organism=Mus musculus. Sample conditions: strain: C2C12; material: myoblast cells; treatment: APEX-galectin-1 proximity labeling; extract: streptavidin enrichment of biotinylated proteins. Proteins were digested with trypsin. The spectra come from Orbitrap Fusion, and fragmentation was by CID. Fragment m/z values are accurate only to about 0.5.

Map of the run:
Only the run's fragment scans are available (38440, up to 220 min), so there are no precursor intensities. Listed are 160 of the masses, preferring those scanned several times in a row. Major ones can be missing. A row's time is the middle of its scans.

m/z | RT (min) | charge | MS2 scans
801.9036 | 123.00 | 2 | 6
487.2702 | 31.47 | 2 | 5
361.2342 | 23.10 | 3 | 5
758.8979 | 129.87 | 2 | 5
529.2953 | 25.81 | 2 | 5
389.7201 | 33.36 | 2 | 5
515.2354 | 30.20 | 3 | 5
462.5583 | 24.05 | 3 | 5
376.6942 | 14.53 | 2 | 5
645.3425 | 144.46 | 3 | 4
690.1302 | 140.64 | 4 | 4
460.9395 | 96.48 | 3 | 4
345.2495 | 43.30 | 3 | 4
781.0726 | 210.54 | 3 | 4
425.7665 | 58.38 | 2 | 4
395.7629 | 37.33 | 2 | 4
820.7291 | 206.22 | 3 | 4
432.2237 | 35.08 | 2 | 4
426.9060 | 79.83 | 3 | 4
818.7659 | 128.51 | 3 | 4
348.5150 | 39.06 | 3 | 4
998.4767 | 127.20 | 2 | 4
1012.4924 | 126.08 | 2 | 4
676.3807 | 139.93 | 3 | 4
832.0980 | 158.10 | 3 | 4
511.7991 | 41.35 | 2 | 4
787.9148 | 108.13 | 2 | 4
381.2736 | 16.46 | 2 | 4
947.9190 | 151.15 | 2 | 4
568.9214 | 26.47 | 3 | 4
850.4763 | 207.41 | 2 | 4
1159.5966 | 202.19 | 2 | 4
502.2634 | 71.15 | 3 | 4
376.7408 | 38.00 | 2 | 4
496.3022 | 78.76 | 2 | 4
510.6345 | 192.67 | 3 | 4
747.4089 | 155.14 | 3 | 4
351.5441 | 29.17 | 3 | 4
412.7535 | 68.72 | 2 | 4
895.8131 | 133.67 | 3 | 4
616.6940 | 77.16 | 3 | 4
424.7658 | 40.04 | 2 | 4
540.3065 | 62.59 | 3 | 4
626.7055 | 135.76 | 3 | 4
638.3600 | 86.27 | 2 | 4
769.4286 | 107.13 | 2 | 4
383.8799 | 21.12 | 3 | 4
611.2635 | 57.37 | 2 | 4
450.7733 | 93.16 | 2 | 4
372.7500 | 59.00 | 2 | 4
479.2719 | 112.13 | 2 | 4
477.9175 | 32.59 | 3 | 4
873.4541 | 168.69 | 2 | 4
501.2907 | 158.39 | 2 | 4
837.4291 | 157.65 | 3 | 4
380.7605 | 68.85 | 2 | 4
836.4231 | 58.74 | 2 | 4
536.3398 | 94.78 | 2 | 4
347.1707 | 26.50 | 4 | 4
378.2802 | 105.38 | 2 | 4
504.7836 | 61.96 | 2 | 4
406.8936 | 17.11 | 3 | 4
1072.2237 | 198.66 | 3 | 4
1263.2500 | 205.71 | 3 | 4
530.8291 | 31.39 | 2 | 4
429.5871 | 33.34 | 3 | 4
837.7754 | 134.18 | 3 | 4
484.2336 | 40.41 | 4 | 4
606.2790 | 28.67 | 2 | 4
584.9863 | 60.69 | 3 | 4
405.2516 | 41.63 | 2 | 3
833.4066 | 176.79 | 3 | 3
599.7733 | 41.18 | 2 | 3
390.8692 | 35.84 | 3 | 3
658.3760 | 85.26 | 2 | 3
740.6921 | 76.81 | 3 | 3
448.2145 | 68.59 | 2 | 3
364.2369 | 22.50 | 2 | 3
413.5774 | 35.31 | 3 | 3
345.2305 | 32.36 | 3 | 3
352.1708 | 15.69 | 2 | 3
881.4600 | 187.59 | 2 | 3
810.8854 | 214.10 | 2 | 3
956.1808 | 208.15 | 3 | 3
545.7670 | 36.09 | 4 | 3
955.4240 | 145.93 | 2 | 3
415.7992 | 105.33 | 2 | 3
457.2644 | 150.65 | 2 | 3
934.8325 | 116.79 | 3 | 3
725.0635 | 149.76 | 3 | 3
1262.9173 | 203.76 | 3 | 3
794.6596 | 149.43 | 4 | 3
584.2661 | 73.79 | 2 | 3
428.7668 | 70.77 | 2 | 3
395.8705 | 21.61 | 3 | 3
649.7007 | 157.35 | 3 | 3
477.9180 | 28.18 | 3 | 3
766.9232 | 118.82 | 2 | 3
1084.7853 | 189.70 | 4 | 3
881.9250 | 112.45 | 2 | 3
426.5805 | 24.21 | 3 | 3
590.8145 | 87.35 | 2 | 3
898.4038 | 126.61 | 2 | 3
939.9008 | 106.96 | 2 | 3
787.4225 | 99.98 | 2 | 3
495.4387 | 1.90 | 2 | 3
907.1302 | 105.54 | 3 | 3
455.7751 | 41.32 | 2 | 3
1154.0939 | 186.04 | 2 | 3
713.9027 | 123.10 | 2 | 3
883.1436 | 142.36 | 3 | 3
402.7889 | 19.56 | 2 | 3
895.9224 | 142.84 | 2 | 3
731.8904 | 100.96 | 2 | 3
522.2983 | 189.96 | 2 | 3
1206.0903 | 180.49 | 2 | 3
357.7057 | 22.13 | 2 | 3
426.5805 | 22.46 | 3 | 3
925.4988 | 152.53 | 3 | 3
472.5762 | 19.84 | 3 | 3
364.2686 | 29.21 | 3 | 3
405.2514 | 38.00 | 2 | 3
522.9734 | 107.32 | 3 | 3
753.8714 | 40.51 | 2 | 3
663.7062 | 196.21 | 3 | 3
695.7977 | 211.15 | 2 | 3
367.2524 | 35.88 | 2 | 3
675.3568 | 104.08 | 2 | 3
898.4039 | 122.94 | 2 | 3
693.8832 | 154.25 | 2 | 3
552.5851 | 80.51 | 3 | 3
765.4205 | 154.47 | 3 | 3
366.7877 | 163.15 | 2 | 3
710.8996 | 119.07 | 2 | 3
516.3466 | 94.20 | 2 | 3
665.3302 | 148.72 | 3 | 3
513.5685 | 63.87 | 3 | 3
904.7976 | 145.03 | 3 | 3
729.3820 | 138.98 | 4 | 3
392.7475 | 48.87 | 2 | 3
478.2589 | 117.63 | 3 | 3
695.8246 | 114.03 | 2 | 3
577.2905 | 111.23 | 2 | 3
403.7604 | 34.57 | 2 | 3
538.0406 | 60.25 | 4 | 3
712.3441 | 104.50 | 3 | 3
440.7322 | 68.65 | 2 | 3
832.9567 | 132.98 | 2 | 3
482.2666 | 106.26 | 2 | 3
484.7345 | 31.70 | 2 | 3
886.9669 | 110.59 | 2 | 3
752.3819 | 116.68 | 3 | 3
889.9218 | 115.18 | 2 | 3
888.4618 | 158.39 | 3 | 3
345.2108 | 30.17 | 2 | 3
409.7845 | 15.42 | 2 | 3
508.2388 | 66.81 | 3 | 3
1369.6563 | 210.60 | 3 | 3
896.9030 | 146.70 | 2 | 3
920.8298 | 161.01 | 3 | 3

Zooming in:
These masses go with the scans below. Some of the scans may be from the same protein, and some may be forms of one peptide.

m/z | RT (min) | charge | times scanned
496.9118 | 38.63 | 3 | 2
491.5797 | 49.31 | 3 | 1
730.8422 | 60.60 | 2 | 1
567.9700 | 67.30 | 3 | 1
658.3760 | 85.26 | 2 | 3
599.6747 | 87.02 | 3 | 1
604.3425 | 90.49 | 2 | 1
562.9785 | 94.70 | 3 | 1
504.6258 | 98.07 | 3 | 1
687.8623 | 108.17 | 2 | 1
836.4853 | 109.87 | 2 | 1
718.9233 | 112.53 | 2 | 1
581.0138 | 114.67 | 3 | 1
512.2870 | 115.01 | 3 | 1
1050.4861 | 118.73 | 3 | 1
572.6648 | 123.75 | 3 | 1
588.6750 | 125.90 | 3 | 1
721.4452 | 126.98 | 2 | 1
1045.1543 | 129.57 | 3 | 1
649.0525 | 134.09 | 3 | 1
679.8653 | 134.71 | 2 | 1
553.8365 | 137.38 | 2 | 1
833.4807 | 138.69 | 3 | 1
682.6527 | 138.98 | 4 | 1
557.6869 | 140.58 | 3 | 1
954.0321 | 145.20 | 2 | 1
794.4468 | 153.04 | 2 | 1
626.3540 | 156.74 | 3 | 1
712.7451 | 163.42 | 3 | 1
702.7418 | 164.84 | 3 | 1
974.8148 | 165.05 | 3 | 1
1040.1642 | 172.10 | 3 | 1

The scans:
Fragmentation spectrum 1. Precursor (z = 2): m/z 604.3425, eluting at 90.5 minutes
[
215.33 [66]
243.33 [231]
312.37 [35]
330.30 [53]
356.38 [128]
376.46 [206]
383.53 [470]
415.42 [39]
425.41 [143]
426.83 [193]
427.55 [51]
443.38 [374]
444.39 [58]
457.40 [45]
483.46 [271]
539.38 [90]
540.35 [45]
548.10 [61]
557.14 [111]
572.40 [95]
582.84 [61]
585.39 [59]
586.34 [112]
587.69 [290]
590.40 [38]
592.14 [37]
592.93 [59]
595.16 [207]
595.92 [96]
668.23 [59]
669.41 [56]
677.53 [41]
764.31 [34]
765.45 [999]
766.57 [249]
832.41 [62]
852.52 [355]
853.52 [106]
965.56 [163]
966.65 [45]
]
Best hit: IEISPEYK[+229.1629], confident
Source protein: Vascular cell adhesion protein 1 (Vcam1, P29533)
Assignments: 215.33 = a2; 243.33 = b2; 356.38 = b3; 376.46 = y1; 383.53 = y4^2; 425.41 = b4-18; 426.83 = y5^2; 443.38 = b4; 444.39 = b4 isotope; 483.46 = y6^2; 539.38 = y2; 548.10 = y7^2; 595.16 = precursor-18^2; 668.23 = y3; 765.45 = y4; 766.57 = y4 isotope; 832.41 = b7; 852.52 = y5; 853.52 = y5 isotope; 965.56 = y6; 966.65 = y6 isotope

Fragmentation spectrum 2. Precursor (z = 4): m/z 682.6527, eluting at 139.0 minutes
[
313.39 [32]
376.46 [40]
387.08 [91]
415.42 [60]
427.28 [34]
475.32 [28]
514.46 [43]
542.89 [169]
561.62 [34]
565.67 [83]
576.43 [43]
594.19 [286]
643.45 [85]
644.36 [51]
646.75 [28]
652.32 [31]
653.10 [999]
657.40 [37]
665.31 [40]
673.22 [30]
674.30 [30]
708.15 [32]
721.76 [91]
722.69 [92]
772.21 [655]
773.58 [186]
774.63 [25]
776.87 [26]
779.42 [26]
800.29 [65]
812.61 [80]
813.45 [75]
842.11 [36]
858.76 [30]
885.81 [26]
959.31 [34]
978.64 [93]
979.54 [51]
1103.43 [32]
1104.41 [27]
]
Best hit: [+229.1629]-DPEIQFSGPLEVGK[+229.1629]PVTVK[+229.1629], confident
Source protein: Vascular cell adhesion protein 1 (Vcam1, P29533)
Assignments: 376.46 = y1; 387.08 = y5^2; 475.32 = y2; 565.67 = y6^2; 576.43 = y3; 594.19 = y7^2; 643.45 = y8^2; 708.15 = y9^2; 721.76 = b11^2; 812.61 = b5; 978.64 = b14^2; 1103.43 = b8; 1104.41 = b8 isotope

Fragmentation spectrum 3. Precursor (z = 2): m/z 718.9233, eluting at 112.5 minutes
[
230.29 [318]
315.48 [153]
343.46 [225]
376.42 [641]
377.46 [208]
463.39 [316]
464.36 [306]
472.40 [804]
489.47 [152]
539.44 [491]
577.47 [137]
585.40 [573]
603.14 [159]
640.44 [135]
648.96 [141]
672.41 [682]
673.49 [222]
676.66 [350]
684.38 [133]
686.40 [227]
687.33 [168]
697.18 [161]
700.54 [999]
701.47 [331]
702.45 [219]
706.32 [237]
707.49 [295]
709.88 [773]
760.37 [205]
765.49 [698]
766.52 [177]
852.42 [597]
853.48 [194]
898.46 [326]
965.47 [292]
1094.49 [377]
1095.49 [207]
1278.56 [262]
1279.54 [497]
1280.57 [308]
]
Against scan 1, this peptide measures about 229.16 Da heavier. Recurring here: that scan's y1, y2, y4, y5 and y6. Shifted by that mass: scan 1's b2 to 472.40, b3 to 585.40, b4 to 672.41.
Best hit: [+229.1629]-IEISPEYK[+229.1629], confident
Source protein: Vascular cell adhesion protein 1 (Vcam1, P29533)
Assignments: 315.48 = a1; 343.46 = b1; 376.42 = y1; 377.46 = y1 isotope; 472.40 = b2; 539.44 = y2; 585.40 = b3; 672.41 = b4; 673.49 = b4 isotope; 709.88 = precursor-18^2; 765.49 = y4; 766.52 = y4 isotope; 852.42 = y5; 853.48 = y5 isotope; 898.46 = b6; 965.47 = y6; 1094.49 = y7; 1095.49 = y7 isotope

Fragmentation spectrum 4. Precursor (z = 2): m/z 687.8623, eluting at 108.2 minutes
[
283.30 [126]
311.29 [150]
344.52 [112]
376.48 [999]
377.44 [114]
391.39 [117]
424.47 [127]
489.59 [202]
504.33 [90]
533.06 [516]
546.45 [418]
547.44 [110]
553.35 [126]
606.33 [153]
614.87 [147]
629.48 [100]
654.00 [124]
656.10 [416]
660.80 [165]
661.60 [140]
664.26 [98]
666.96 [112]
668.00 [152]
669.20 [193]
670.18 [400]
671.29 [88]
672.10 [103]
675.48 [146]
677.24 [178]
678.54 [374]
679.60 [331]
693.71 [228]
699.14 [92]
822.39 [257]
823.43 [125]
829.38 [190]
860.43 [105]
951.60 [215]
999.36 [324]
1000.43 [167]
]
Best hit: YFLEEM[+15.9949]GIK[+229.1629], confident
Source protein: Vascular cell adhesion protein 1 (Vcam1, P29533)
Assignments: 283.30 = a2; 311.29 = b2; 376.48 = y1; 377.44 = y1 isotope; 424.47 = b3; 489.59 = y2; 533.06 = y7^2; 546.45 = y3; 547.44 = y3 isotope; 553.35 = b4; 664.26 = b5-18; 678.54 = precursor-18^2; 693.71 = y4; 822.39 = y5; 823.43 = y5 isotope; 829.38 = b6; 951.60 = y6; 999.36 = b8; 1000.43 = b8 isotope

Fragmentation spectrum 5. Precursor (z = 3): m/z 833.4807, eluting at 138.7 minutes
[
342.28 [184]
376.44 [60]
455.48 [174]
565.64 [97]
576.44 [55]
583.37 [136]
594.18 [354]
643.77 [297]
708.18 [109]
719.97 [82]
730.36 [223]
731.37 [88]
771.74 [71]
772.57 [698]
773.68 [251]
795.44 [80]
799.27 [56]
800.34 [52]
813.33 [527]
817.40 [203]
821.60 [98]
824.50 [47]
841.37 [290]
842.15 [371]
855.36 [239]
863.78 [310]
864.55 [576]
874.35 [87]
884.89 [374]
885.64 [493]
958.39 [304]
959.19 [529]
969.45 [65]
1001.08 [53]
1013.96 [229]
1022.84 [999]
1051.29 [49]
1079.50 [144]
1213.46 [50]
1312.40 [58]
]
Compared with scan 2, the neutral mass is about 229.16 Da lighter. Shared peaks include that scan's y1, y3, y6^2, y7^2, y8^2 and y9^2. Moved by the same mass, divided by the ion's charge: scan 2's b5 to 583.37, b8 to 874.35, b14^2 to 863.78.
Best hit: DPEIQFSGPLEVGK[+229.1629]PVTVK[+229.1629], confident
Source protein: Vascular cell adhesion protein 1 (Vcam1, P29533)
Assignments: 342.28 = b3; 376.44 = y1; 455.48 = b4; 565.64 = y6^2; 576.44 = y3; 583.37 = b5; 594.18 = y7^2; 643.77 = y8^2; 708.18 = y9^2; 719.97 = y16^3; 730.36 = b6; 731.37 = b6 isotope; 772.57 = y5; 773.68 = y5 isotope; 795.44 = y18^3; 813.33 = y11^2; 817.40 = b7; 841.37 = y12^2; 855.36 = b14-18^2 or b14-17^2; 863.78 = b14^2; 874.35 = b8; 884.89 = y13^2; 958.39 = y14^2; 1022.84 = y15^2; 1079.50 = y16^2

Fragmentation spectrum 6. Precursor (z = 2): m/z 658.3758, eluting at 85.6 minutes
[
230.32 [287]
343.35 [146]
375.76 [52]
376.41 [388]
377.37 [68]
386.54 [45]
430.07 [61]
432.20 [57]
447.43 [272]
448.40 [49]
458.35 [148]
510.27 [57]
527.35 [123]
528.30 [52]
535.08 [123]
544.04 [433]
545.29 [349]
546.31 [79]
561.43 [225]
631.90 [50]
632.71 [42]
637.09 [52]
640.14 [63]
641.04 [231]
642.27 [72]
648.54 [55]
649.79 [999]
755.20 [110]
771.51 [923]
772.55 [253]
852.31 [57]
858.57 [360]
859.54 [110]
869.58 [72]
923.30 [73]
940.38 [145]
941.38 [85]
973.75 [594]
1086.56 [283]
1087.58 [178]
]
Best hit: TQIDSPLNAK[+229.1629], confident
Source protein: Vascular cell adhesion protein 1 (Vcam1, P29533)
Assignments: 230.32 = b2; 343.35 = b3; 376.41 = y1; 377.37 = y1 isotope; 386.54 = y5^2; 447.43 = y2; 448.40 = y2 isotope; 458.35 = b4; 527.35 = b5-18; 535.08 = y8-18^2; 544.04 = y8^2; 545.29 = b5; 546.31 = b5 isotope; 561.43 = y3; 649.79 = precursor-18^2; 755.20 = b7; 771.51 = y5; 772.55 = y5 isotope; 852.31 = b8-17; 858.57 = y6; 859.54 = y6 isotope; 869.58 = b8; 940.38 = b9; 941.38 = b9 isotope; 973.75 = y7; 1086.56 = y8; 1087.58 = y8 isotope

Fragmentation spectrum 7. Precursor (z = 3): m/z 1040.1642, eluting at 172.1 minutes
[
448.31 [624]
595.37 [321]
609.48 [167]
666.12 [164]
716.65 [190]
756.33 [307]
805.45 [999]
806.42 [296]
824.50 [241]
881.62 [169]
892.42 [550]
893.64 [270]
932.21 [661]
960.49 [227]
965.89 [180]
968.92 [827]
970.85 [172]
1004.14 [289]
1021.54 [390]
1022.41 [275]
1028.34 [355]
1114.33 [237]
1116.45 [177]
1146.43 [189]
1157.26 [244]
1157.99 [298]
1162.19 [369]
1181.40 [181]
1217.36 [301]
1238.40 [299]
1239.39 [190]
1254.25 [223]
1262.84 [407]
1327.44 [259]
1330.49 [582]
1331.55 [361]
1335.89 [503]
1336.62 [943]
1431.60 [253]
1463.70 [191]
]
Best hit: [+229.1629]-TIAQIGDSMALTC[+57.0215]STTGC[+57.0215]ESPLFSWR, probable
Source protein: Vascular cell adhesion protein 1 (Vcam1, P29533)
Assignments: 448.31 = y3; 595.37 = y4; 609.48 = b10^2; 756.33 = b5; 805.45 = y6; 806.42 = y6 isotope; 881.62 = b15-18^2; 892.42 = y7; 932.21 = b16-18^2; 960.49 = b17-18^2; 1021.54 = y8; 1022.41 = y8 isotope; 1114.33 = b19^2; 1146.43 = b9; 1157.99 = b20^2; 1181.40 = y9; 1217.36 = b10; 1238.40 = y10; 1239.39 = y10 isotope; 1262.84 = b22^2; 1330.49 = b11; 1331.55 = b11 isotope; 1336.62 = b23^2; 1431.60 = b12; 1463.70 = b25-18^2

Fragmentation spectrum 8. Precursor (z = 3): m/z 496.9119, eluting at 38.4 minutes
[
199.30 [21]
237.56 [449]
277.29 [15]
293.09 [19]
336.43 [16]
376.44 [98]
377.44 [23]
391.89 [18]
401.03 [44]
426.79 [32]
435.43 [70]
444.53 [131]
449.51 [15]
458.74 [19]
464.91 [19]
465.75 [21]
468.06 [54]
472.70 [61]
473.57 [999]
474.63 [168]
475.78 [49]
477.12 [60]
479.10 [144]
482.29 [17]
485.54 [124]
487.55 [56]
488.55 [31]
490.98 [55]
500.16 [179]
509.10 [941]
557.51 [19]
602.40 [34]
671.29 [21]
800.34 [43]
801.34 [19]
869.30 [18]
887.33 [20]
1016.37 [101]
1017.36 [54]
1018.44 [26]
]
Best hit: LHSGEM[+15.9949]ESEPK[+229.1629], probable
Source protein: Vascular cell adhesion protein 1 (Vcam1, P29533)
Assignments: 237.56 = y2^2; 376.44 = y1; 377.44 = y1 isotope; 435.43 = b8-18^2; 444.53 = b8^2; 473.57 = y2; 474.63 = y2 isotope; 490.98 = precursor-18^3; 500.16 = b9-18^2 or b9-17^2; 509.10 = b9^2; 602.40 = y3; 671.29 = b6; 800.34 = b7; 801.34 = b7 isotope; 887.33 = b8; 1016.37 = b9; 1017.36 = b9 isotope

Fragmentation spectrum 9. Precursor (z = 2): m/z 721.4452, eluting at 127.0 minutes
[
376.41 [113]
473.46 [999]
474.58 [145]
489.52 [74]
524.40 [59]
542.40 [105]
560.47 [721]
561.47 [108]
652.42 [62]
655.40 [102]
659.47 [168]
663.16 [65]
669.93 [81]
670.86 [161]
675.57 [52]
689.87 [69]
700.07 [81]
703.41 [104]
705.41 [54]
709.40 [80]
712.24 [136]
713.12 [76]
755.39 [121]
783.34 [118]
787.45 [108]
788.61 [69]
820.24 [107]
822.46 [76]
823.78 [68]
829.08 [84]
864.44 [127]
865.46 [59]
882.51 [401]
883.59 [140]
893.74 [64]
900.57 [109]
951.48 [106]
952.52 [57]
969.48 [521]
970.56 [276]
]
Best hit: SVELIIQVSPK[+229.1629], confident
Source protein: Vascular cell adhesion protein 1 (Vcam1, P29533)
Assignments: 376.41 = y1; 473.46 = y2; 474.58 = y2 isotope; 524.40 = b5-18; 542.40 = b5 or y3-18; 560.47 = y3; 561.47 = y3 isotope; 655.40 = b6; 659.47 = y4; 783.34 = b7; 787.45 = y5; 788.61 = y5 isotope; 864.44 = b8-18; 882.51 = b8; 883.59 = b8 isotope; 900.57 = y6; 951.48 = b9-18; 969.48 = b9; 970.56 = b9 isotope

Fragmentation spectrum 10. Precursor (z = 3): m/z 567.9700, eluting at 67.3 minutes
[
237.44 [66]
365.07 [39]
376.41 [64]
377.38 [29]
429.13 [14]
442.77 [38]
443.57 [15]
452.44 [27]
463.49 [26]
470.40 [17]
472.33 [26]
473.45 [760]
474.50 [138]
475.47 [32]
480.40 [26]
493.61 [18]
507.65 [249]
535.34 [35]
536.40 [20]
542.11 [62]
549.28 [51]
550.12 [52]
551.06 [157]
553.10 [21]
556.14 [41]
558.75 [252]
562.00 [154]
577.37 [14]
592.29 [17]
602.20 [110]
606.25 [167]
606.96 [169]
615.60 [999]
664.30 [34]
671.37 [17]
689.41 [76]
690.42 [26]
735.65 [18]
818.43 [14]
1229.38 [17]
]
Compared with scan 8, this peptide measures about 213.17 Da heavier. The peaks in common include scan 8's y1, y2, y2^2 and y3. Moved by the same mass, divided by the ion's charge: that scan's b8^2 to 551.06, b9^2 to 615.60.
Best hit: [+229.1629]-LHSGEMESEPK[+229.1629], confident
Source protein: Vascular cell adhesion protein 1 (Vcam1, P29533)
Assignments: 237.44 = y2^2; 376.41 = y1; 442.77 = b6^2; 452.44 = a2; 473.45 = y2; 474.50 = y2 isotope; 480.40 = b2; 507.65 = b7^2; 549.28 = b3-18; 551.06 = b8^2; 562.00 = precursor-18^3; 602.20 = y3; 606.25 = b9-18^2 or b4-18; 615.60 = b9^2; 689.41 = y4; 690.42 = y4 isotope; 818.43 = y5

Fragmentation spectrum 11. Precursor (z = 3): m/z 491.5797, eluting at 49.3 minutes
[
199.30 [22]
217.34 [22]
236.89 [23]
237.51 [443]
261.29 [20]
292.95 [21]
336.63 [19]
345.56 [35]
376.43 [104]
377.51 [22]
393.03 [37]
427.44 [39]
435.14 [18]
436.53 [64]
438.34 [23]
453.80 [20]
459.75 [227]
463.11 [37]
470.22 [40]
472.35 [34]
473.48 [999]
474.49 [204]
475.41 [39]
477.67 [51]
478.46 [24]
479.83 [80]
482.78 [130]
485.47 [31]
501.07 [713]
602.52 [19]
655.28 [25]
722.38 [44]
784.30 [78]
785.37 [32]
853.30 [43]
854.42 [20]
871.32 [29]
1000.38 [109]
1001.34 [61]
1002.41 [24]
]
Relative to scan 10, the neutral mass is about 229.17 Da lighter. Shared peaks include that scan's y1, y2 and y2^2. Shifted by that mass, divided by the ion's charge: scan 10's b9^2 to 501.07.
Best hit: LHSGEMESEPK[+229.1629], confident
Source protein: Vascular cell adhesion protein 1 (Vcam1, P29533)
Assignments: 237.51 = y2^2; 376.43 = y1; 377.51 = y1 isotope; 473.48 = y2; 474.49 = y2 isotope; 501.07 = b9^2; 655.28 = b6; 784.30 = b7; 785.37 = b7 isotope; 853.30 = b8-18; 854.42 = b8-18 isotope; 871.32 = b8; 1000.38 = b9; 1001.34 = b9 isotope

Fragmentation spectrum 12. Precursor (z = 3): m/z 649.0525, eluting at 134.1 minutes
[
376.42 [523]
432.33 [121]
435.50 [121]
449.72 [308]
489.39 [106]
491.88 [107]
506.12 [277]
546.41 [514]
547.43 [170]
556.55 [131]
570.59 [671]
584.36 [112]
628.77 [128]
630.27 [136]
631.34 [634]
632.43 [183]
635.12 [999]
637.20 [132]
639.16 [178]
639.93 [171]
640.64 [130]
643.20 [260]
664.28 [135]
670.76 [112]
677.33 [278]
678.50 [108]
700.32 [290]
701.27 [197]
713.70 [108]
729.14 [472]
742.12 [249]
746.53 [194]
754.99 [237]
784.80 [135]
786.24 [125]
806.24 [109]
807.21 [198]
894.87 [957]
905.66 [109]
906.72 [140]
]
Compared with scan 4, this peptide measures about 570.43 Da heavier. The peaks in common include that scan's y1, y2 and y3.
Best hit: [+229.1629]-K[+229.1629]YFLEEMGIK[+229.1629], confident
Source protein: Vascular cell adhesion protein 1 (Vcam1, P29533)
Assignments: 376.42 = y1; 449.72 = b3^2; 489.39 = y2; 506.12 = b4^2; 546.41 = y3; 547.43 = y3 isotope; 570.59 = b5^2; 635.12 = b6^2; 643.20 = precursor-18^3; 677.33 = y4; 678.50 = y4 isotope; 700.32 = b7^2; 729.14 = b8^2

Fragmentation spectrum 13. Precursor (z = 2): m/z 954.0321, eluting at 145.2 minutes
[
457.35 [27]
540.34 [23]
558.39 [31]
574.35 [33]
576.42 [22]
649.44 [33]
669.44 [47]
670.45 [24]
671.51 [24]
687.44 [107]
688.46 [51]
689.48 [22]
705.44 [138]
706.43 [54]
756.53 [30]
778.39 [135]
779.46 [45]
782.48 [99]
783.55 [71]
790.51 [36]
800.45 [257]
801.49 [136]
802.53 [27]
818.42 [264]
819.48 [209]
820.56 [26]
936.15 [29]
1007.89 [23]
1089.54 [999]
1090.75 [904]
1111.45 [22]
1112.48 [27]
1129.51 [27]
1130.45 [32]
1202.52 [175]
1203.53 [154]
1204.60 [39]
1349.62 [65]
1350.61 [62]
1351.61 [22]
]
Best hit: ILETTFIPTIEDTGK[+229.1629], probable
Source protein: Vascular cell adhesion protein 1 (Vcam1, P29533)
Assignments: 457.35 = b4; 540.34 = b5-18; 558.39 = b5; 649.44 = y4; 687.44 = b6-18; 688.46 = b6-18 isotope; 705.44 = b6; 706.43 = b6 isotope; 778.39 = y5; 779.46 = y5 isotope; 790.51 = a7; 800.45 = b7-18; 801.49 = b7-18 isotope; 818.42 = b7; 1089.54 = y8; 1129.51 = b10; 1202.52 = y9; 1203.53 = y9 isotope; 1349.62 = y10; 1350.61 = y10 isotope

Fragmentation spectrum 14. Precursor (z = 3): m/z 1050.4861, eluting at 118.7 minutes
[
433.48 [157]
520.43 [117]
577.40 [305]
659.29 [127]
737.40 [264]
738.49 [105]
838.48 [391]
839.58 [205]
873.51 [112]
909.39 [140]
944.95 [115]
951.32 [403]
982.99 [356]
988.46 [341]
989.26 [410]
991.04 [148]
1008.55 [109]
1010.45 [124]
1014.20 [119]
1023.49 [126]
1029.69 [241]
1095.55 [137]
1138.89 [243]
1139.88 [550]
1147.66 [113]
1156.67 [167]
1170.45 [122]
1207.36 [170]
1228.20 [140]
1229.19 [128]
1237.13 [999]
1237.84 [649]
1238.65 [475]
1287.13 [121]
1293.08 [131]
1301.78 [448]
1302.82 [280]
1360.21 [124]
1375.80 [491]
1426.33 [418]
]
Best hit: SVLTM[+15.9949]EPVSFENEHSYLC[+57.0215]TATC[+57.0215]GSGK[+229.1629], probable
Source protein: Vascular cell adhesion protein 1 (Vcam1, P29533)
Assignments: 433.48 = y2; 520.43 = y3; 577.40 = y4; 659.29 = b6-18; 737.40 = y5; 738.49 = y5 isotope; 838.48 = y6; 839.58 = y6 isotope; 873.51 = b8; 909.39 = y7; 988.46 = y24^3; 1010.45 = y8; 1095.55 = y17^2; 1138.89 = y18^2; 1147.66 = b20-18^2; 1156.67 = b20^2; 1170.45 = y9; 1207.36 = b21^2; 1228.20 = y20-18^2; 1237.13 = y20^2; 1287.13 = b22^2; 1293.08 = y21-17^2 or y21-18^2; 1301.78 = y21^2

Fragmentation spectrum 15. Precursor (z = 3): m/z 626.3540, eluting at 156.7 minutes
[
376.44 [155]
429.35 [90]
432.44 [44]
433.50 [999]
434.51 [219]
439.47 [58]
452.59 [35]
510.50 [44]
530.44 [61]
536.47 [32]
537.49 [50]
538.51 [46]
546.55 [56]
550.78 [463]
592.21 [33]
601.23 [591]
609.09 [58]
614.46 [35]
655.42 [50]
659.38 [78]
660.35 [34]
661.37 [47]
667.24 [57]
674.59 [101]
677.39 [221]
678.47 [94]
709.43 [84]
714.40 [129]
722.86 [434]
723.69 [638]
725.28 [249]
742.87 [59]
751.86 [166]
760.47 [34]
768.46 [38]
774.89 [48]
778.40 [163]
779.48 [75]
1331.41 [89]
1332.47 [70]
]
Best hit: SLEVTFTPVIEDIGK[+229.1629], confident
Source protein: Vascular cell adhesion protein 1 (Vcam1, P29533)
Assignments: 376.44 = y1; 429.35 = b4; 433.50 = y2; 434.51 = y2 isotope; 452.59 = y6^2; 530.44 = b5; 546.55 = y3; 550.78 = y8^2; 601.23 = y9^2; 609.09 = b11^2; 659.38 = b6-18; 660.35 = b6-18 isotope; 661.37 = y4; 674.59 = y10^2; 677.39 = b6; 678.47 = b6 isotope; 722.86 = b13^2; 725.28 = y11^2; 751.86 = b14^2; 760.47 = b7-18; 774.89 = y12^2; 778.40 = b7; 779.48 = b7 isotope

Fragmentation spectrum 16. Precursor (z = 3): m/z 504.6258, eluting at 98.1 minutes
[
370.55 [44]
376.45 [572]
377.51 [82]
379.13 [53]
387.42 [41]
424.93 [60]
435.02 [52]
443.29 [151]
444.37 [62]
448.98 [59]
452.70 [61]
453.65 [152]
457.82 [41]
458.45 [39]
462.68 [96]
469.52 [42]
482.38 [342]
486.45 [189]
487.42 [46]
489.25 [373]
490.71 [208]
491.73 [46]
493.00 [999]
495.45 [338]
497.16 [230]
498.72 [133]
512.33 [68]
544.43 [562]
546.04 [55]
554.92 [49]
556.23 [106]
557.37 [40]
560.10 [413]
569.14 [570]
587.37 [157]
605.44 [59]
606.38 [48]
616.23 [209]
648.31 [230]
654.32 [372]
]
Best hit: no peptide assigned

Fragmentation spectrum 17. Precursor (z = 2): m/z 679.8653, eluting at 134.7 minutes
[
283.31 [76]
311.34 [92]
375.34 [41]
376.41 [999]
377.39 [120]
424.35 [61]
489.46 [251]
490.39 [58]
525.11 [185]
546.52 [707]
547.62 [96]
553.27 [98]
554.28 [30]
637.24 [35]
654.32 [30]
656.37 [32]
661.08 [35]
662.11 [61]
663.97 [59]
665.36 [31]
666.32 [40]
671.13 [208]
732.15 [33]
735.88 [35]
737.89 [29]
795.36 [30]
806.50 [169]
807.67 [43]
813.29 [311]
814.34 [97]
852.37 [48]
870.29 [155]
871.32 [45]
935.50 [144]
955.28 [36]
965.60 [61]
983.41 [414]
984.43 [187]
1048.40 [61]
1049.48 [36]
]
Compared with scan 4, the neutral mass is about 15.99 Da lighter. Recurring here: scan 4's b2, b3, b4, y1, y2 and y3. Shifted by that mass, divided by the ion's charge: that scan's b6 to 813.29, b8 to 983.41, y5 to 806.50, y6 to 935.50, y7^2 to 525.11.
Best hit: YFLEEMGIK[+229.1629], confident
Source protein: Vascular cell adhesion protein 1 (Vcam1, P29533)
Assignments: 283.31 = a2; 311.34 = b2; 376.41 = y1; 377.39 = y1 isotope; 424.35 = b3; 489.46 = y2; 490.39 = y2 isotope; 525.11 = y7^2; 546.52 = y3; 547.62 = y3 isotope; 553.27 = b4; 554.28 = b4 isotope; 654.32 = a5; 671.13 = precursor-18^2; 795.36 = b6-18; 806.50 = y5; 807.67 = y5 isotope; 813.29 = b6; 814.34 = b6 isotope; 852.37 = b7-18; 870.29 = b7; 871.32 = b7 isotope; 935.50 = y6; 965.60 = b8-18; 983.41 = b8; 984.43 = b8 isotope

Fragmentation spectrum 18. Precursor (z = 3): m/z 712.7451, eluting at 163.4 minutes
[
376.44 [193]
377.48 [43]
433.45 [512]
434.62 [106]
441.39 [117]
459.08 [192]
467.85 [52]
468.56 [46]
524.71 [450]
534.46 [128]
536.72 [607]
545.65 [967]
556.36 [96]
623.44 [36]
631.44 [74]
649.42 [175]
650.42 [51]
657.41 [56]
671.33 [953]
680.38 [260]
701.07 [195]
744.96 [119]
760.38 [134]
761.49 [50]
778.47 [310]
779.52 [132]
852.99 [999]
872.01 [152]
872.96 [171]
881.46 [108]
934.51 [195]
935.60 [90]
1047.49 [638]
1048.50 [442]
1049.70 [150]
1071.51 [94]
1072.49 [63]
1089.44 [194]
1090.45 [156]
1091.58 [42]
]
Compared with scan 13, the neutral mass is about 229.16 Da heavier. Recurring here: scan 13's y4, y5 and y8. Moved by the same mass: that scan's b6 to 934.51, b7 to 1047.49.
Best hit: [+229.1629]-ILETTFIPTIEDTGK[+229.1629], confident
Source protein: Vascular cell adhesion protein 1 (Vcam1, P29533)
Assignments: 376.44 = y1; 377.48 = y1 isotope; 433.45 = y2; 434.62 = y2 isotope; 467.85 = b6^2; 524.71 = b7^2; 534.46 = y3; 545.65 = y8^2; 623.44 = b9^2; 631.44 = y4-18; 649.42 = y4; 650.42 = y4 isotope; 680.38 = b10^2; 760.38 = y5-18; 778.47 = y5; 779.52 = y5 isotope; 872.01 = b14-18^2; 881.46 = b14^2; 934.51 = b6; 935.60 = b6 isotope; 1047.49 = b7; 1048.50 = b7 isotope; 1089.44 = y8; 1090.45 = y8 isotope

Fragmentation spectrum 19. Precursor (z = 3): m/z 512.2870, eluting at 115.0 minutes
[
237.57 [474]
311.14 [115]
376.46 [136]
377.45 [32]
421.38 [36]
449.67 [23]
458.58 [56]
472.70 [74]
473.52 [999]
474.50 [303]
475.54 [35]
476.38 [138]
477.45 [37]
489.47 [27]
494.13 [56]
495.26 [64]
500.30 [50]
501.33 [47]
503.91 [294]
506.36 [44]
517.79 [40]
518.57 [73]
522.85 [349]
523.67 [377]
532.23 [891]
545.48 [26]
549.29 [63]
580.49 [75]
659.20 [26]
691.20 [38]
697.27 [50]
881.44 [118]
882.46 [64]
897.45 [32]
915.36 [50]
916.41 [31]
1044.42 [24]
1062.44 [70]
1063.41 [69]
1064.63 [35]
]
Best hit: unknown

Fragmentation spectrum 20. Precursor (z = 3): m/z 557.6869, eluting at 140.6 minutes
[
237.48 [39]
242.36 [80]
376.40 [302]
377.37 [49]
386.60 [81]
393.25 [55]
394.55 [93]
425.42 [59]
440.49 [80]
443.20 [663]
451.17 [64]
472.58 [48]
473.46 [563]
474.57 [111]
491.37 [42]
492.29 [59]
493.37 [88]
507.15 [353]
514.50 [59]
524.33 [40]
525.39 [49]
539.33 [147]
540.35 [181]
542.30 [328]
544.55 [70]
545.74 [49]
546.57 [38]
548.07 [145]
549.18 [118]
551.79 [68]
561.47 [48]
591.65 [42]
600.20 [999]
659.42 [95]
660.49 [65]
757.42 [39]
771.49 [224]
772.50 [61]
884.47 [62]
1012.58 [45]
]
Compared with scan 9, the neutral mass is about 229.16 Da heavier. Recurring here: scan 9's y1, y2 and y4. Moved by the same mass: that scan's b6 to 884.47, b7 to 1012.58.
Best hit: [+229.1629]-SVELIIQVSPK[+229.1629], confident
Source protein: Vascular cell adhesion protein 1 (Vcam1, P29533)
Assignments: 237.48 = y2^2; 376.40 = y1; 386.60 = b5^2; 394.55 = y5^2; 443.20 = b6^2; 473.46 = y2; 474.57 = y2 isotope; 507.15 = b7^2 or y7^2; 542.30 = y3-18; 551.79 = precursor-18^3; 600.20 = b9^2; 659.42 = y4; 771.49 = b5; 772.50 = b5 isotope; 884.47 = b6; 1012.58 = b7

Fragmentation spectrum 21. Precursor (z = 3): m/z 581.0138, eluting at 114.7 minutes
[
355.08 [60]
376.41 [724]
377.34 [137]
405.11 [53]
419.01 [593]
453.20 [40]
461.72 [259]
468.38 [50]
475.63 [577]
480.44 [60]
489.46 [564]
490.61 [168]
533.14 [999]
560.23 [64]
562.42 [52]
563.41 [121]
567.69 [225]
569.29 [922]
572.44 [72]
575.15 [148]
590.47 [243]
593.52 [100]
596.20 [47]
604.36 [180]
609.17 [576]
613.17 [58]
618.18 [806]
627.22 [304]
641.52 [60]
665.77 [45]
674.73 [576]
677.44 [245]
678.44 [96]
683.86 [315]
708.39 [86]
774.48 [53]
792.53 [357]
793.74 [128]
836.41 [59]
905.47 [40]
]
Best hit: [+229.1629]-LHIDQIDSTLK[+229.1629], confident
Source protein: Vascular cell adhesion protein 1 (Vcam1, P29533)
Assignments: 376.41 = y1; 377.34 = y1 isotope; 419.01 = b5^2; 453.20 = y6^2; 475.63 = b6^2; 480.44 = b2; 489.46 = y2; 490.61 = y2 isotope; 533.14 = b7^2; 572.44 = y3-18; 590.47 = y3; 593.52 = b3; 627.22 = b9^2; 677.44 = y4; 678.44 = y4 isotope; 683.86 = b10^2; 708.39 = b4; 774.48 = y5-18; 792.53 = y5; 836.41 = b5; 905.47 = y6

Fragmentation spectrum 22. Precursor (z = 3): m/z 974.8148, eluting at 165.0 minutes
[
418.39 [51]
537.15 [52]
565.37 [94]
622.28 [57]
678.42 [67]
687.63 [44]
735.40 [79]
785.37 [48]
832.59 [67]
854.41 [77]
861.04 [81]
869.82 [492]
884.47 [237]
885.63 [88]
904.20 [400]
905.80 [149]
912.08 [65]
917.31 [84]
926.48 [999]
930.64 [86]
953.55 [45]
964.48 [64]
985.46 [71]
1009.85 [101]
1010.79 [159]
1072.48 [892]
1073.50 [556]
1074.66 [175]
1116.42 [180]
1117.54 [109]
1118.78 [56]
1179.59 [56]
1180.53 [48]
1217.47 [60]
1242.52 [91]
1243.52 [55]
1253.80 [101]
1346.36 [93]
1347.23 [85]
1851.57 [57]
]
Best hit: [+229.1629]-LQEGGAVTMTC[+57.0215]SSEGLPAPEIFWGR, probable
Source protein: Vascular cell adhesion protein 1 (Vcam1, P29533)
Assignments: 565.37 = y4; 678.42 = y5; 785.37 = b6; 869.82 = b15^2; 884.47 = b7; 885.63 = b7 isotope; 904.20 = y7 or y16^2; 917.31 = b16-18^2 or b16-17^2; 985.46 = b8; 1009.85 = b18^2; 1010.79 = y18-18^2; 1072.48 = y9; 1073.50 = y9 isotope; 1116.42 = b9; 1117.54 = b9 isotope; 1179.59 = b21^2; 1217.47 = b10; 1242.52 = y11; 1243.52 = y11 isotope; 1346.36 = b23^2

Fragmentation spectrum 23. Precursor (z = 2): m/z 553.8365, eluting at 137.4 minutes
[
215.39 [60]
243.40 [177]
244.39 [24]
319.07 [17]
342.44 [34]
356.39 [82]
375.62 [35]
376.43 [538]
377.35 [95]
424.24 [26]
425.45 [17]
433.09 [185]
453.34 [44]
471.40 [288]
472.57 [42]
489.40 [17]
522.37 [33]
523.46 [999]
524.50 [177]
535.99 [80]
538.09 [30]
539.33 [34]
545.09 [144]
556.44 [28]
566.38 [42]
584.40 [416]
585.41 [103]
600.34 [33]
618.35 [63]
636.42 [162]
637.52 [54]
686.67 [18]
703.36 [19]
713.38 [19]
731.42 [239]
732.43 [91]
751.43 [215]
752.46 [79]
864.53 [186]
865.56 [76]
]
Best hit: LEIDLFK[+229.1629], confident
Source protein: Vascular cell adhesion protein 1 (Vcam1, P29533)
Assignments: 215.39 = a2; 243.40 = b2; 356.39 = b3; 376.43 = y1; 377.35 = y1 isotope; 433.09 = y5^2; 453.34 = b4-18; 471.40 = b4; 472.57 = b4 isotope; 523.46 = y2; 524.50 = y2 isotope; 545.09 = precursor-18^2; 556.44 = a5; 566.38 = b5-18; 584.40 = b5; 585.41 = b5 isotope; 636.42 = y3; 637.52 = y3 isotope; 713.38 = b6-18; 731.42 = b6; 732.43 = b6 isotope; 751.43 = y4; 752.46 = y4 isotope; 864.53 = y5; 865.56 = y5 isotope

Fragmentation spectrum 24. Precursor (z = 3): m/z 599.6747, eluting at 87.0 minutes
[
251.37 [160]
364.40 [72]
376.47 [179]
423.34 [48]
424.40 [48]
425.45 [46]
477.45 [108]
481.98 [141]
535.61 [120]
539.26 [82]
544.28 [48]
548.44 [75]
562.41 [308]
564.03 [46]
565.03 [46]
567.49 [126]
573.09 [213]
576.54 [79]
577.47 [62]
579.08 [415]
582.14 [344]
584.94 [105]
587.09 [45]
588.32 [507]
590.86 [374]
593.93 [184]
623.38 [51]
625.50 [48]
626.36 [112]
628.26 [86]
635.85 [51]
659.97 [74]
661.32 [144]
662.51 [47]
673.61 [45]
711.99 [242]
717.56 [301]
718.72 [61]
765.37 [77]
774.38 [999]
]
Best hit: LHIDQIDSTLK[+229.1629]ER, confident
Source protein: Vascular cell adhesion protein 1 (Vcam1, P29533)
Assignments: 481.98 = y6^2; 539.26 = y7^2; 593.93 = precursor-18^3; 659.97 = y9^2; 661.32 = y3; 662.51 = y3 isotope; 717.56 = y10^2; 774.38 = y4

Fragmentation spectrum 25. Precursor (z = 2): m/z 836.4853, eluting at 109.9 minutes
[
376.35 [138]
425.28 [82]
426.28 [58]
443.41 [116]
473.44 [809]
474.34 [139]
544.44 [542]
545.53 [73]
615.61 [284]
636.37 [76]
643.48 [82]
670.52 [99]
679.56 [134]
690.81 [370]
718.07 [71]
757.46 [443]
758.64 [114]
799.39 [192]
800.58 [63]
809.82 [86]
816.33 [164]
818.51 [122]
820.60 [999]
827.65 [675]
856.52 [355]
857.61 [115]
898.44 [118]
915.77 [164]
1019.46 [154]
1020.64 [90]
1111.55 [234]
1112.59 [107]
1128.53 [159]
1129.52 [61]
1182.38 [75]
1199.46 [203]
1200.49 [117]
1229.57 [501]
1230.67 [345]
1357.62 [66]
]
Best hit: QSVQPLYVNVAPK[+229.1629], confident
Source protein: Vascular cell adhesion protein 1 (Vcam1, P29533)
Assignments: 376.35 = y1; 425.28 = b4-18; 443.41 = b4; 473.44 = y2; 474.34 = y2 isotope; 544.44 = y3; 545.53 = y3 isotope; 615.61 = y9^2; 636.37 = b6-17; 643.48 = y4; 679.56 = y10^2; 757.46 = y5; 758.64 = y5 isotope; 799.39 = b7-17; 800.58 = b7-17 isotope; 816.33 = b7; 827.65 = precursor-18^2; 856.52 = y6; 857.61 = y6 isotope; 898.44 = b8-17; 1019.46 = y7; 1020.64 = y7 isotope; 1111.55 = b10-17; 1112.59 = b10-17 isotope; 1128.53 = b10; 1129.52 = b10 isotope; 1182.38 = b11-17; 1199.46 = b11; 1200.49 = b11 isotope; 1229.57 = y9; 1230.67 = y9 isotope; 1357.62 = y10

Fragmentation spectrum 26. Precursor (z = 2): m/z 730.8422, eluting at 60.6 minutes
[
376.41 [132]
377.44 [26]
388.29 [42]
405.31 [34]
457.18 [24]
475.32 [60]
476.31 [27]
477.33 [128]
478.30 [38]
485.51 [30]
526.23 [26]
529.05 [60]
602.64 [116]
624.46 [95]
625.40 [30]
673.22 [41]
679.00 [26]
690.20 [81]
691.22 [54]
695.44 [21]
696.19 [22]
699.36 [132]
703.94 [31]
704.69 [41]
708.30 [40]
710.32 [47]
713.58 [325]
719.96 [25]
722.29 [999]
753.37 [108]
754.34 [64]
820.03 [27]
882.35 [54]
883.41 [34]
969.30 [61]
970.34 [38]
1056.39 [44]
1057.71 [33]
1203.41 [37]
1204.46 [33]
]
Best hit: QEFSSEEM[+15.9949]TK[+229.1629], confident
Source protein: Vascular cell adhesion protein 1 (Vcam1, P29533)
Assignments: 376.41 = y1; 377.44 = y1 isotope; 388.29 = b3-17; 405.31 = b3; 475.32 = b4-17; 477.33 = y2; 478.30 = y2 isotope; 602.64 = y8^2; 624.46 = y3; 625.40 = y3 isotope; 690.20 = b6-18; 708.30 = b6; 722.29 = precursor-18^2; 753.37 = y4; 754.34 = y4 isotope; 882.35 = y5; 883.41 = y5 isotope; 1056.39 = y7

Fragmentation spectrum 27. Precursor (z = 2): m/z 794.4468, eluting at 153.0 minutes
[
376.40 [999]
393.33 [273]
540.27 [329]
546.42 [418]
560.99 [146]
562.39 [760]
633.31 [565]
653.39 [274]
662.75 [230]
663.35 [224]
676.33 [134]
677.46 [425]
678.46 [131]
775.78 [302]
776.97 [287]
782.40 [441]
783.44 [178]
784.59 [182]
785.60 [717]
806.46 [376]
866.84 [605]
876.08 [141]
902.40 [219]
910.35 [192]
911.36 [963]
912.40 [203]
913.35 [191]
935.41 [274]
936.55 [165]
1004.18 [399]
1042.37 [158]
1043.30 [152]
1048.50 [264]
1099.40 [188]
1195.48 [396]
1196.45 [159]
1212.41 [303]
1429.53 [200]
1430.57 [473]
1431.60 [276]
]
Against scan 17, this peptide measures about 229.16 Da heavier. Shared peaks include scan 17's y1, y3, y5 and y6. Shifted by that mass: scan 17's b2 to 540.27, b3 to 653.39, b4 to 782.40, b6 to 1042.37, b7 to 1099.40.
Best hit: [+229.1629]-YFLEEMGIK[+229.1629], confident
Source protein: Vascular cell adhesion protein 1 (Vcam1, P29533)
Assignments: 376.40 = y1; 393.33 = b1; 540.27 = b2; 546.42 = y3; 653.39 = b3; 677.46 = y4; 678.46 = y4 isotope; 782.40 = b4; 783.44 = b4 isotope; 785.60 = precursor-18^2; 806.46 = y5; 911.36 = b5; 912.40 = b5 isotope; 935.41 = y6; 936.55 = y6 isotope; 1042.37 = b6; 1048.50 = y7; 1099.40 = b7; 1195.48 = y8; 1196.45 = y8 isotope; 1212.41 = b8

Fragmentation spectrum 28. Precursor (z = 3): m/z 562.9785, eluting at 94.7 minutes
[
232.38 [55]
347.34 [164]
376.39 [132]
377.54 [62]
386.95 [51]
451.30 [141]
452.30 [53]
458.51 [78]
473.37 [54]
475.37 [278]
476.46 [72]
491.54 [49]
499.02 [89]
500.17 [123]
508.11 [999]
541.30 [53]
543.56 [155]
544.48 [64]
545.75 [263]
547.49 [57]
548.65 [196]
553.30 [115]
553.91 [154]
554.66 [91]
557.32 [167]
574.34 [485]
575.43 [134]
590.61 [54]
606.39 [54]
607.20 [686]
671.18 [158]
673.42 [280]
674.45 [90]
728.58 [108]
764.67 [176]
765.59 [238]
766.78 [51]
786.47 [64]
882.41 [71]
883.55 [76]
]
Best hit: DK[+229.1629]AEVELVVQDGR, confident
Source protein: a variant or close relative of Vascular cell adhesion protein 1 (Vcam1, P29533)
Assignments: 347.34 = y3; 386.95 = b5^2; 451.30 = b6^2; 458.51 = y8^2; 473.37 = b2; 475.37 = y4; 476.46 = y4 isotope; 499.02 = b7-18^2 or y9-18^2; 508.11 = y9^2 or b7^2; 574.34 = y5; 575.43 = y5 isotope; 607.20 = b9^2; 671.18 = b10^2; 673.42 = y6 or b4; 728.58 = b11^2; 883.55 = b6-18

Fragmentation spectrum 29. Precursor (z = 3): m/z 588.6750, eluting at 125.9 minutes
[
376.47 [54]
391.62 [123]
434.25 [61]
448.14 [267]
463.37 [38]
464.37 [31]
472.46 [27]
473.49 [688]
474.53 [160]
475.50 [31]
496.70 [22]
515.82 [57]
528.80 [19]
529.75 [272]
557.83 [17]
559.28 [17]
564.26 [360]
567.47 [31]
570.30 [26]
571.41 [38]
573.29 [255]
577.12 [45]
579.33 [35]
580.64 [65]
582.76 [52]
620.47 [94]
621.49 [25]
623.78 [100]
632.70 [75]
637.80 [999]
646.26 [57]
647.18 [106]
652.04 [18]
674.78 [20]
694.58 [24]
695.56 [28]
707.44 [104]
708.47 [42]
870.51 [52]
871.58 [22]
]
Best hit: [+229.1629]-SIHVDIYSFPK[+229.1629], confident
Source protein: Vascular cell adhesion protein 1 (Vcam1, P29533)
Assignments: 376.47 = y1; 391.62 = b5^2; 448.14 = b6^2; 473.49 = y2; 474.53 = y2 isotope; 529.75 = b7^2; 564.26 = b8-18^2; 567.47 = b3; 573.29 = b8^2; 620.47 = y3; 621.49 = y3 isotope; 707.44 = y4; 708.47 = y4 isotope; 870.51 = y5; 871.58 = y5 isotope

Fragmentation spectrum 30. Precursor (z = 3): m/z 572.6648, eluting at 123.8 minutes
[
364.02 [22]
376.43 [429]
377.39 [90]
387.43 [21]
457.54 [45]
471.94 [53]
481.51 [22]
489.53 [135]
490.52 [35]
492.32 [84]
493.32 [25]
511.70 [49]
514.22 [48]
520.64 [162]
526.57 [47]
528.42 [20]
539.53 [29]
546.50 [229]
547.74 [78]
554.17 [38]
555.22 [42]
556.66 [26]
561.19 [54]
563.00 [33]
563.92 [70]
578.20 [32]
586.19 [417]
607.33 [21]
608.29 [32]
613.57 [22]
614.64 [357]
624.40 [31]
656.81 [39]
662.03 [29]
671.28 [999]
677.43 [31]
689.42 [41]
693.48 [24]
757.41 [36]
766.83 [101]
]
Best hit: K[+229.1629]YFLEEMGIK[+229.1629], unlikely / [+229.1629]-KYFLEEMGIK[+229.1629], unlikely
Source protein: Vascular cell adhesion protein 1 (Vcam1, P29533), if the peptide is right
Assignments (best match): 376.43 = y1; 377.39 = y1 isotope; 489.53 = y2; 490.52 = y2 isotope; 520.64 = b6^2; 546.50 = y3; 586.19 = b7^2; 614.64 = b8^2; 671.28 = b9^2; 677.43 = y4

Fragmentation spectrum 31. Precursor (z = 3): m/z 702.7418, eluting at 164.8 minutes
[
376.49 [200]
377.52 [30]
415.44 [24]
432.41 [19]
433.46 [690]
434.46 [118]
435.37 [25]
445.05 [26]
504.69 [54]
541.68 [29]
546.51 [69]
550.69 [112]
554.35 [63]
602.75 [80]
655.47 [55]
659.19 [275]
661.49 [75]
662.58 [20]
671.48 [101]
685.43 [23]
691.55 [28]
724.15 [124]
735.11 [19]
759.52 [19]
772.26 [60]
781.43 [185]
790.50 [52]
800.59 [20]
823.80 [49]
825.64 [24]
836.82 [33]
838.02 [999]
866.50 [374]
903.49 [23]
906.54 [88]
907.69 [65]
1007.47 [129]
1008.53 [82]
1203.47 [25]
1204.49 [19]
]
Relative to scan 15, this peptide measures about 229.16 Da heavier. Recurring here: that scan's y1, y2, y3, y4 and y8^2. Moved by the same mass: that scan's b5 to 759.52, b6 to 906.54, b7 to 1007.47.
Best hit: [+229.1629]-SLEVTFTPVIEDIGK[+229.1629], confident
Source protein: Vascular cell adhesion protein 1 (Vcam1, P29533)
Assignments: 376.49 = y1; 377.52 = y1 isotope; 415.44 = y2-18; 433.46 = y2; 434.46 = y2 isotope; 504.69 = b7^2; 546.51 = y3; 550.69 = y8^2; 602.75 = b9^2; 659.19 = b10^2; 661.49 = y4; 662.58 = y4 isotope; 759.52 = b5; 790.50 = y5; 903.49 = y6; 906.54 = b6; 907.69 = b6 isotope; 1007.47 = b7; 1008.53 = b7 isotope

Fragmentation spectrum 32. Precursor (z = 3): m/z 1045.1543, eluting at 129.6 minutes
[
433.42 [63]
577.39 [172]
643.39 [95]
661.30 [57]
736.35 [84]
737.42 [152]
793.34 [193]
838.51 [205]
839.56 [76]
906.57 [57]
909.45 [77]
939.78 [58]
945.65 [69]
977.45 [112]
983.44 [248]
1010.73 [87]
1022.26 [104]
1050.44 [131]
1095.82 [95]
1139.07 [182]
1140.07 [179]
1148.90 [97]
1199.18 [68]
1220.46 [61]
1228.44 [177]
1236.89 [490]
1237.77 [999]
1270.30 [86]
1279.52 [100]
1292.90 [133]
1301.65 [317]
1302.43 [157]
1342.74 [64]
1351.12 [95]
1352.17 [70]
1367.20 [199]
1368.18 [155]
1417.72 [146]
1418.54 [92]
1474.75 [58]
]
Relative to scan 14, this peptide measures about 16.00 Da lighter. Shared peaks include that scan's y5, y6, y7, y8, y17^2, y18^2, y20^2 and y21^2. Moved by the same mass, divided by the ion's charge: that scan's b20^2 to 1148.90, b21^2 to 1199.18, b22^2 to 1279.52, y24^3 to 983.44.
Best hit: SVLTMEPVSFENEHSYLC[+57.0215]TATC[+57.0215]GSGK[+229.1629], confident
Source protein: Vascular cell adhesion protein 1 (Vcam1, P29533)
Assignments: 433.42 = y2; 577.39 = y4; 643.39 = b6-18; 661.30 = b6; 737.42 = y5; 838.51 = y6; 909.45 = y7; 945.65 = y23^3; 983.44 = y24^3; 1010.73 = y8; 1022.26 = y16^2; 1095.82 = y17^2; 1139.07 = y18^2; 1148.90 = b20^2; 1199.18 = b21^2; 1220.46 = b11; 1236.89 = y20^2; 1270.30 = b22-18^2; 1279.52 = b22^2; 1292.90 = y21-18^2; 1301.65 = y21^2; 1351.12 = b24^2; 1367.20 = y22^2; 1417.72 = y23^2

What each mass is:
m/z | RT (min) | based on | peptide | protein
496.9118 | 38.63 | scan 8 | LHSGEM[+15.9949]ESEPK[+229.1629] | Vcam1
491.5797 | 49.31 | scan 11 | LHSGEMESEPK[+229.1629] | Vcam1
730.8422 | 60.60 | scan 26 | QEFSSEEM[+15.9949]TK[+229.1629] | Vcam1
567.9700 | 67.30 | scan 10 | [+229.1629]-LHSGEMESEPK[+229.1629] | Vcam1
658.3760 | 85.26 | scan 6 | TQIDSPLNAK[+229.1629] | Vcam1
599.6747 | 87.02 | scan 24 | LHIDQIDSTLK[+229.1629]ER | Vcam1
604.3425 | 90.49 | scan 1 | IEISPEYK[+229.1629] | Vcam1
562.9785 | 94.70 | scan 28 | DK[+229.1629]AEVELVVQDGR | a variant or close relative of Vcam1
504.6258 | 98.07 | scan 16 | no label | -
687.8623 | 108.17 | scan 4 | YFLEEM[+15.9949]GIK[+229.1629] | Vcam1
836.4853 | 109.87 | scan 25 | QSVQPLYVNVAPK[+229.1629] | Vcam1
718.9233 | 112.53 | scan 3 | [+229.1629]-IEISPEYK[+229.1629] | Vcam1
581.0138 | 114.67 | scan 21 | [+229.1629]-LHIDQIDSTLK[+229.1629] | Vcam1
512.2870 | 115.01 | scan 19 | no label | -
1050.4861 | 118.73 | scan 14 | SVLTM[+15.9949]EPVSFENEHSYLC[+57.0215]TATC[+57.0215]GSGK[+229.1629] | Vcam1
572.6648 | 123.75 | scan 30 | K[+229.1629]YFLEEMGIK[+229.1629] (only a guess) | Vcam1, if the peptide is right
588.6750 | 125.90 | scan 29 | [+229.1629]-SIHVDIYSFPK[+229.1629] | Vcam1
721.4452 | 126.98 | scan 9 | SVELIIQVSPK[+229.1629] | Vcam1
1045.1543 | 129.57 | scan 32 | SVLTMEPVSFENEHSYLC[+57.0215]TATC[+57.0215]GSGK[+229.1629] | Vcam1
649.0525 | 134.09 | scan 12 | [+229.1629]-K[+229.1629]YFLEEMGIK[+229.1629] | Vcam1
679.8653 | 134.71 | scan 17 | YFLEEMGIK[+229.1629] | Vcam1
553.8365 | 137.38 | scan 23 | LEIDLFK[+229.1629] | Vcam1
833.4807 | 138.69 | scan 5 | DPEIQFSGPLEVGK[+229.1629]PVTVK[+229.1629] | Vcam1
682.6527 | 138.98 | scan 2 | [+229.1629]-DPEIQFSGPLEVGK[+229.1629]PVTVK[+229.1629] | Vcam1
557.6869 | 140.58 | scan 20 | [+229.1629]-SVELIIQVSPK[+229.1629] | Vcam1
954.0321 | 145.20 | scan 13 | ILETTFIPTIEDTGK[+229.1629] | Vcam1
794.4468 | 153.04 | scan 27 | [+229.1629]-YFLEEMGIK[+229.1629] | Vcam1
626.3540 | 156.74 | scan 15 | SLEVTFTPVIEDIGK[+229.1629] | Vcam1
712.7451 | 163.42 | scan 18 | [+229.1629]-ILETTFIPTIEDTGK[+229.1629] | Vcam1
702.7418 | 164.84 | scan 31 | [+229.1629]-SLEVTFTPVIEDIGK[+229.1629] | Vcam1
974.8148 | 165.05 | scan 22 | [+229.1629]-LQEGGAVTMTC[+57.0215]SSEGLPAPEIFWGR | Vcam1
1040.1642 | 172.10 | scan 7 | [+229.1629]-TIAQIGDSMALTC[+57.0215]STTGC[+57.0215]ESPLFSWR | Vcam1

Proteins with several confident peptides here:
- Scans 1, 2, 3, 4, 5, 6, 7, 8, 9, 10, 11, 12, 13, 14, 15, 17, 18, 20, 21, 22, 23, 24, 25, 26, 27, 28, 29, 31 and 32: 19 peptides of Vascular cell adhesion protein 1 (Vcam1, P29533) or of its close relatives. Scan 30 may belong here too.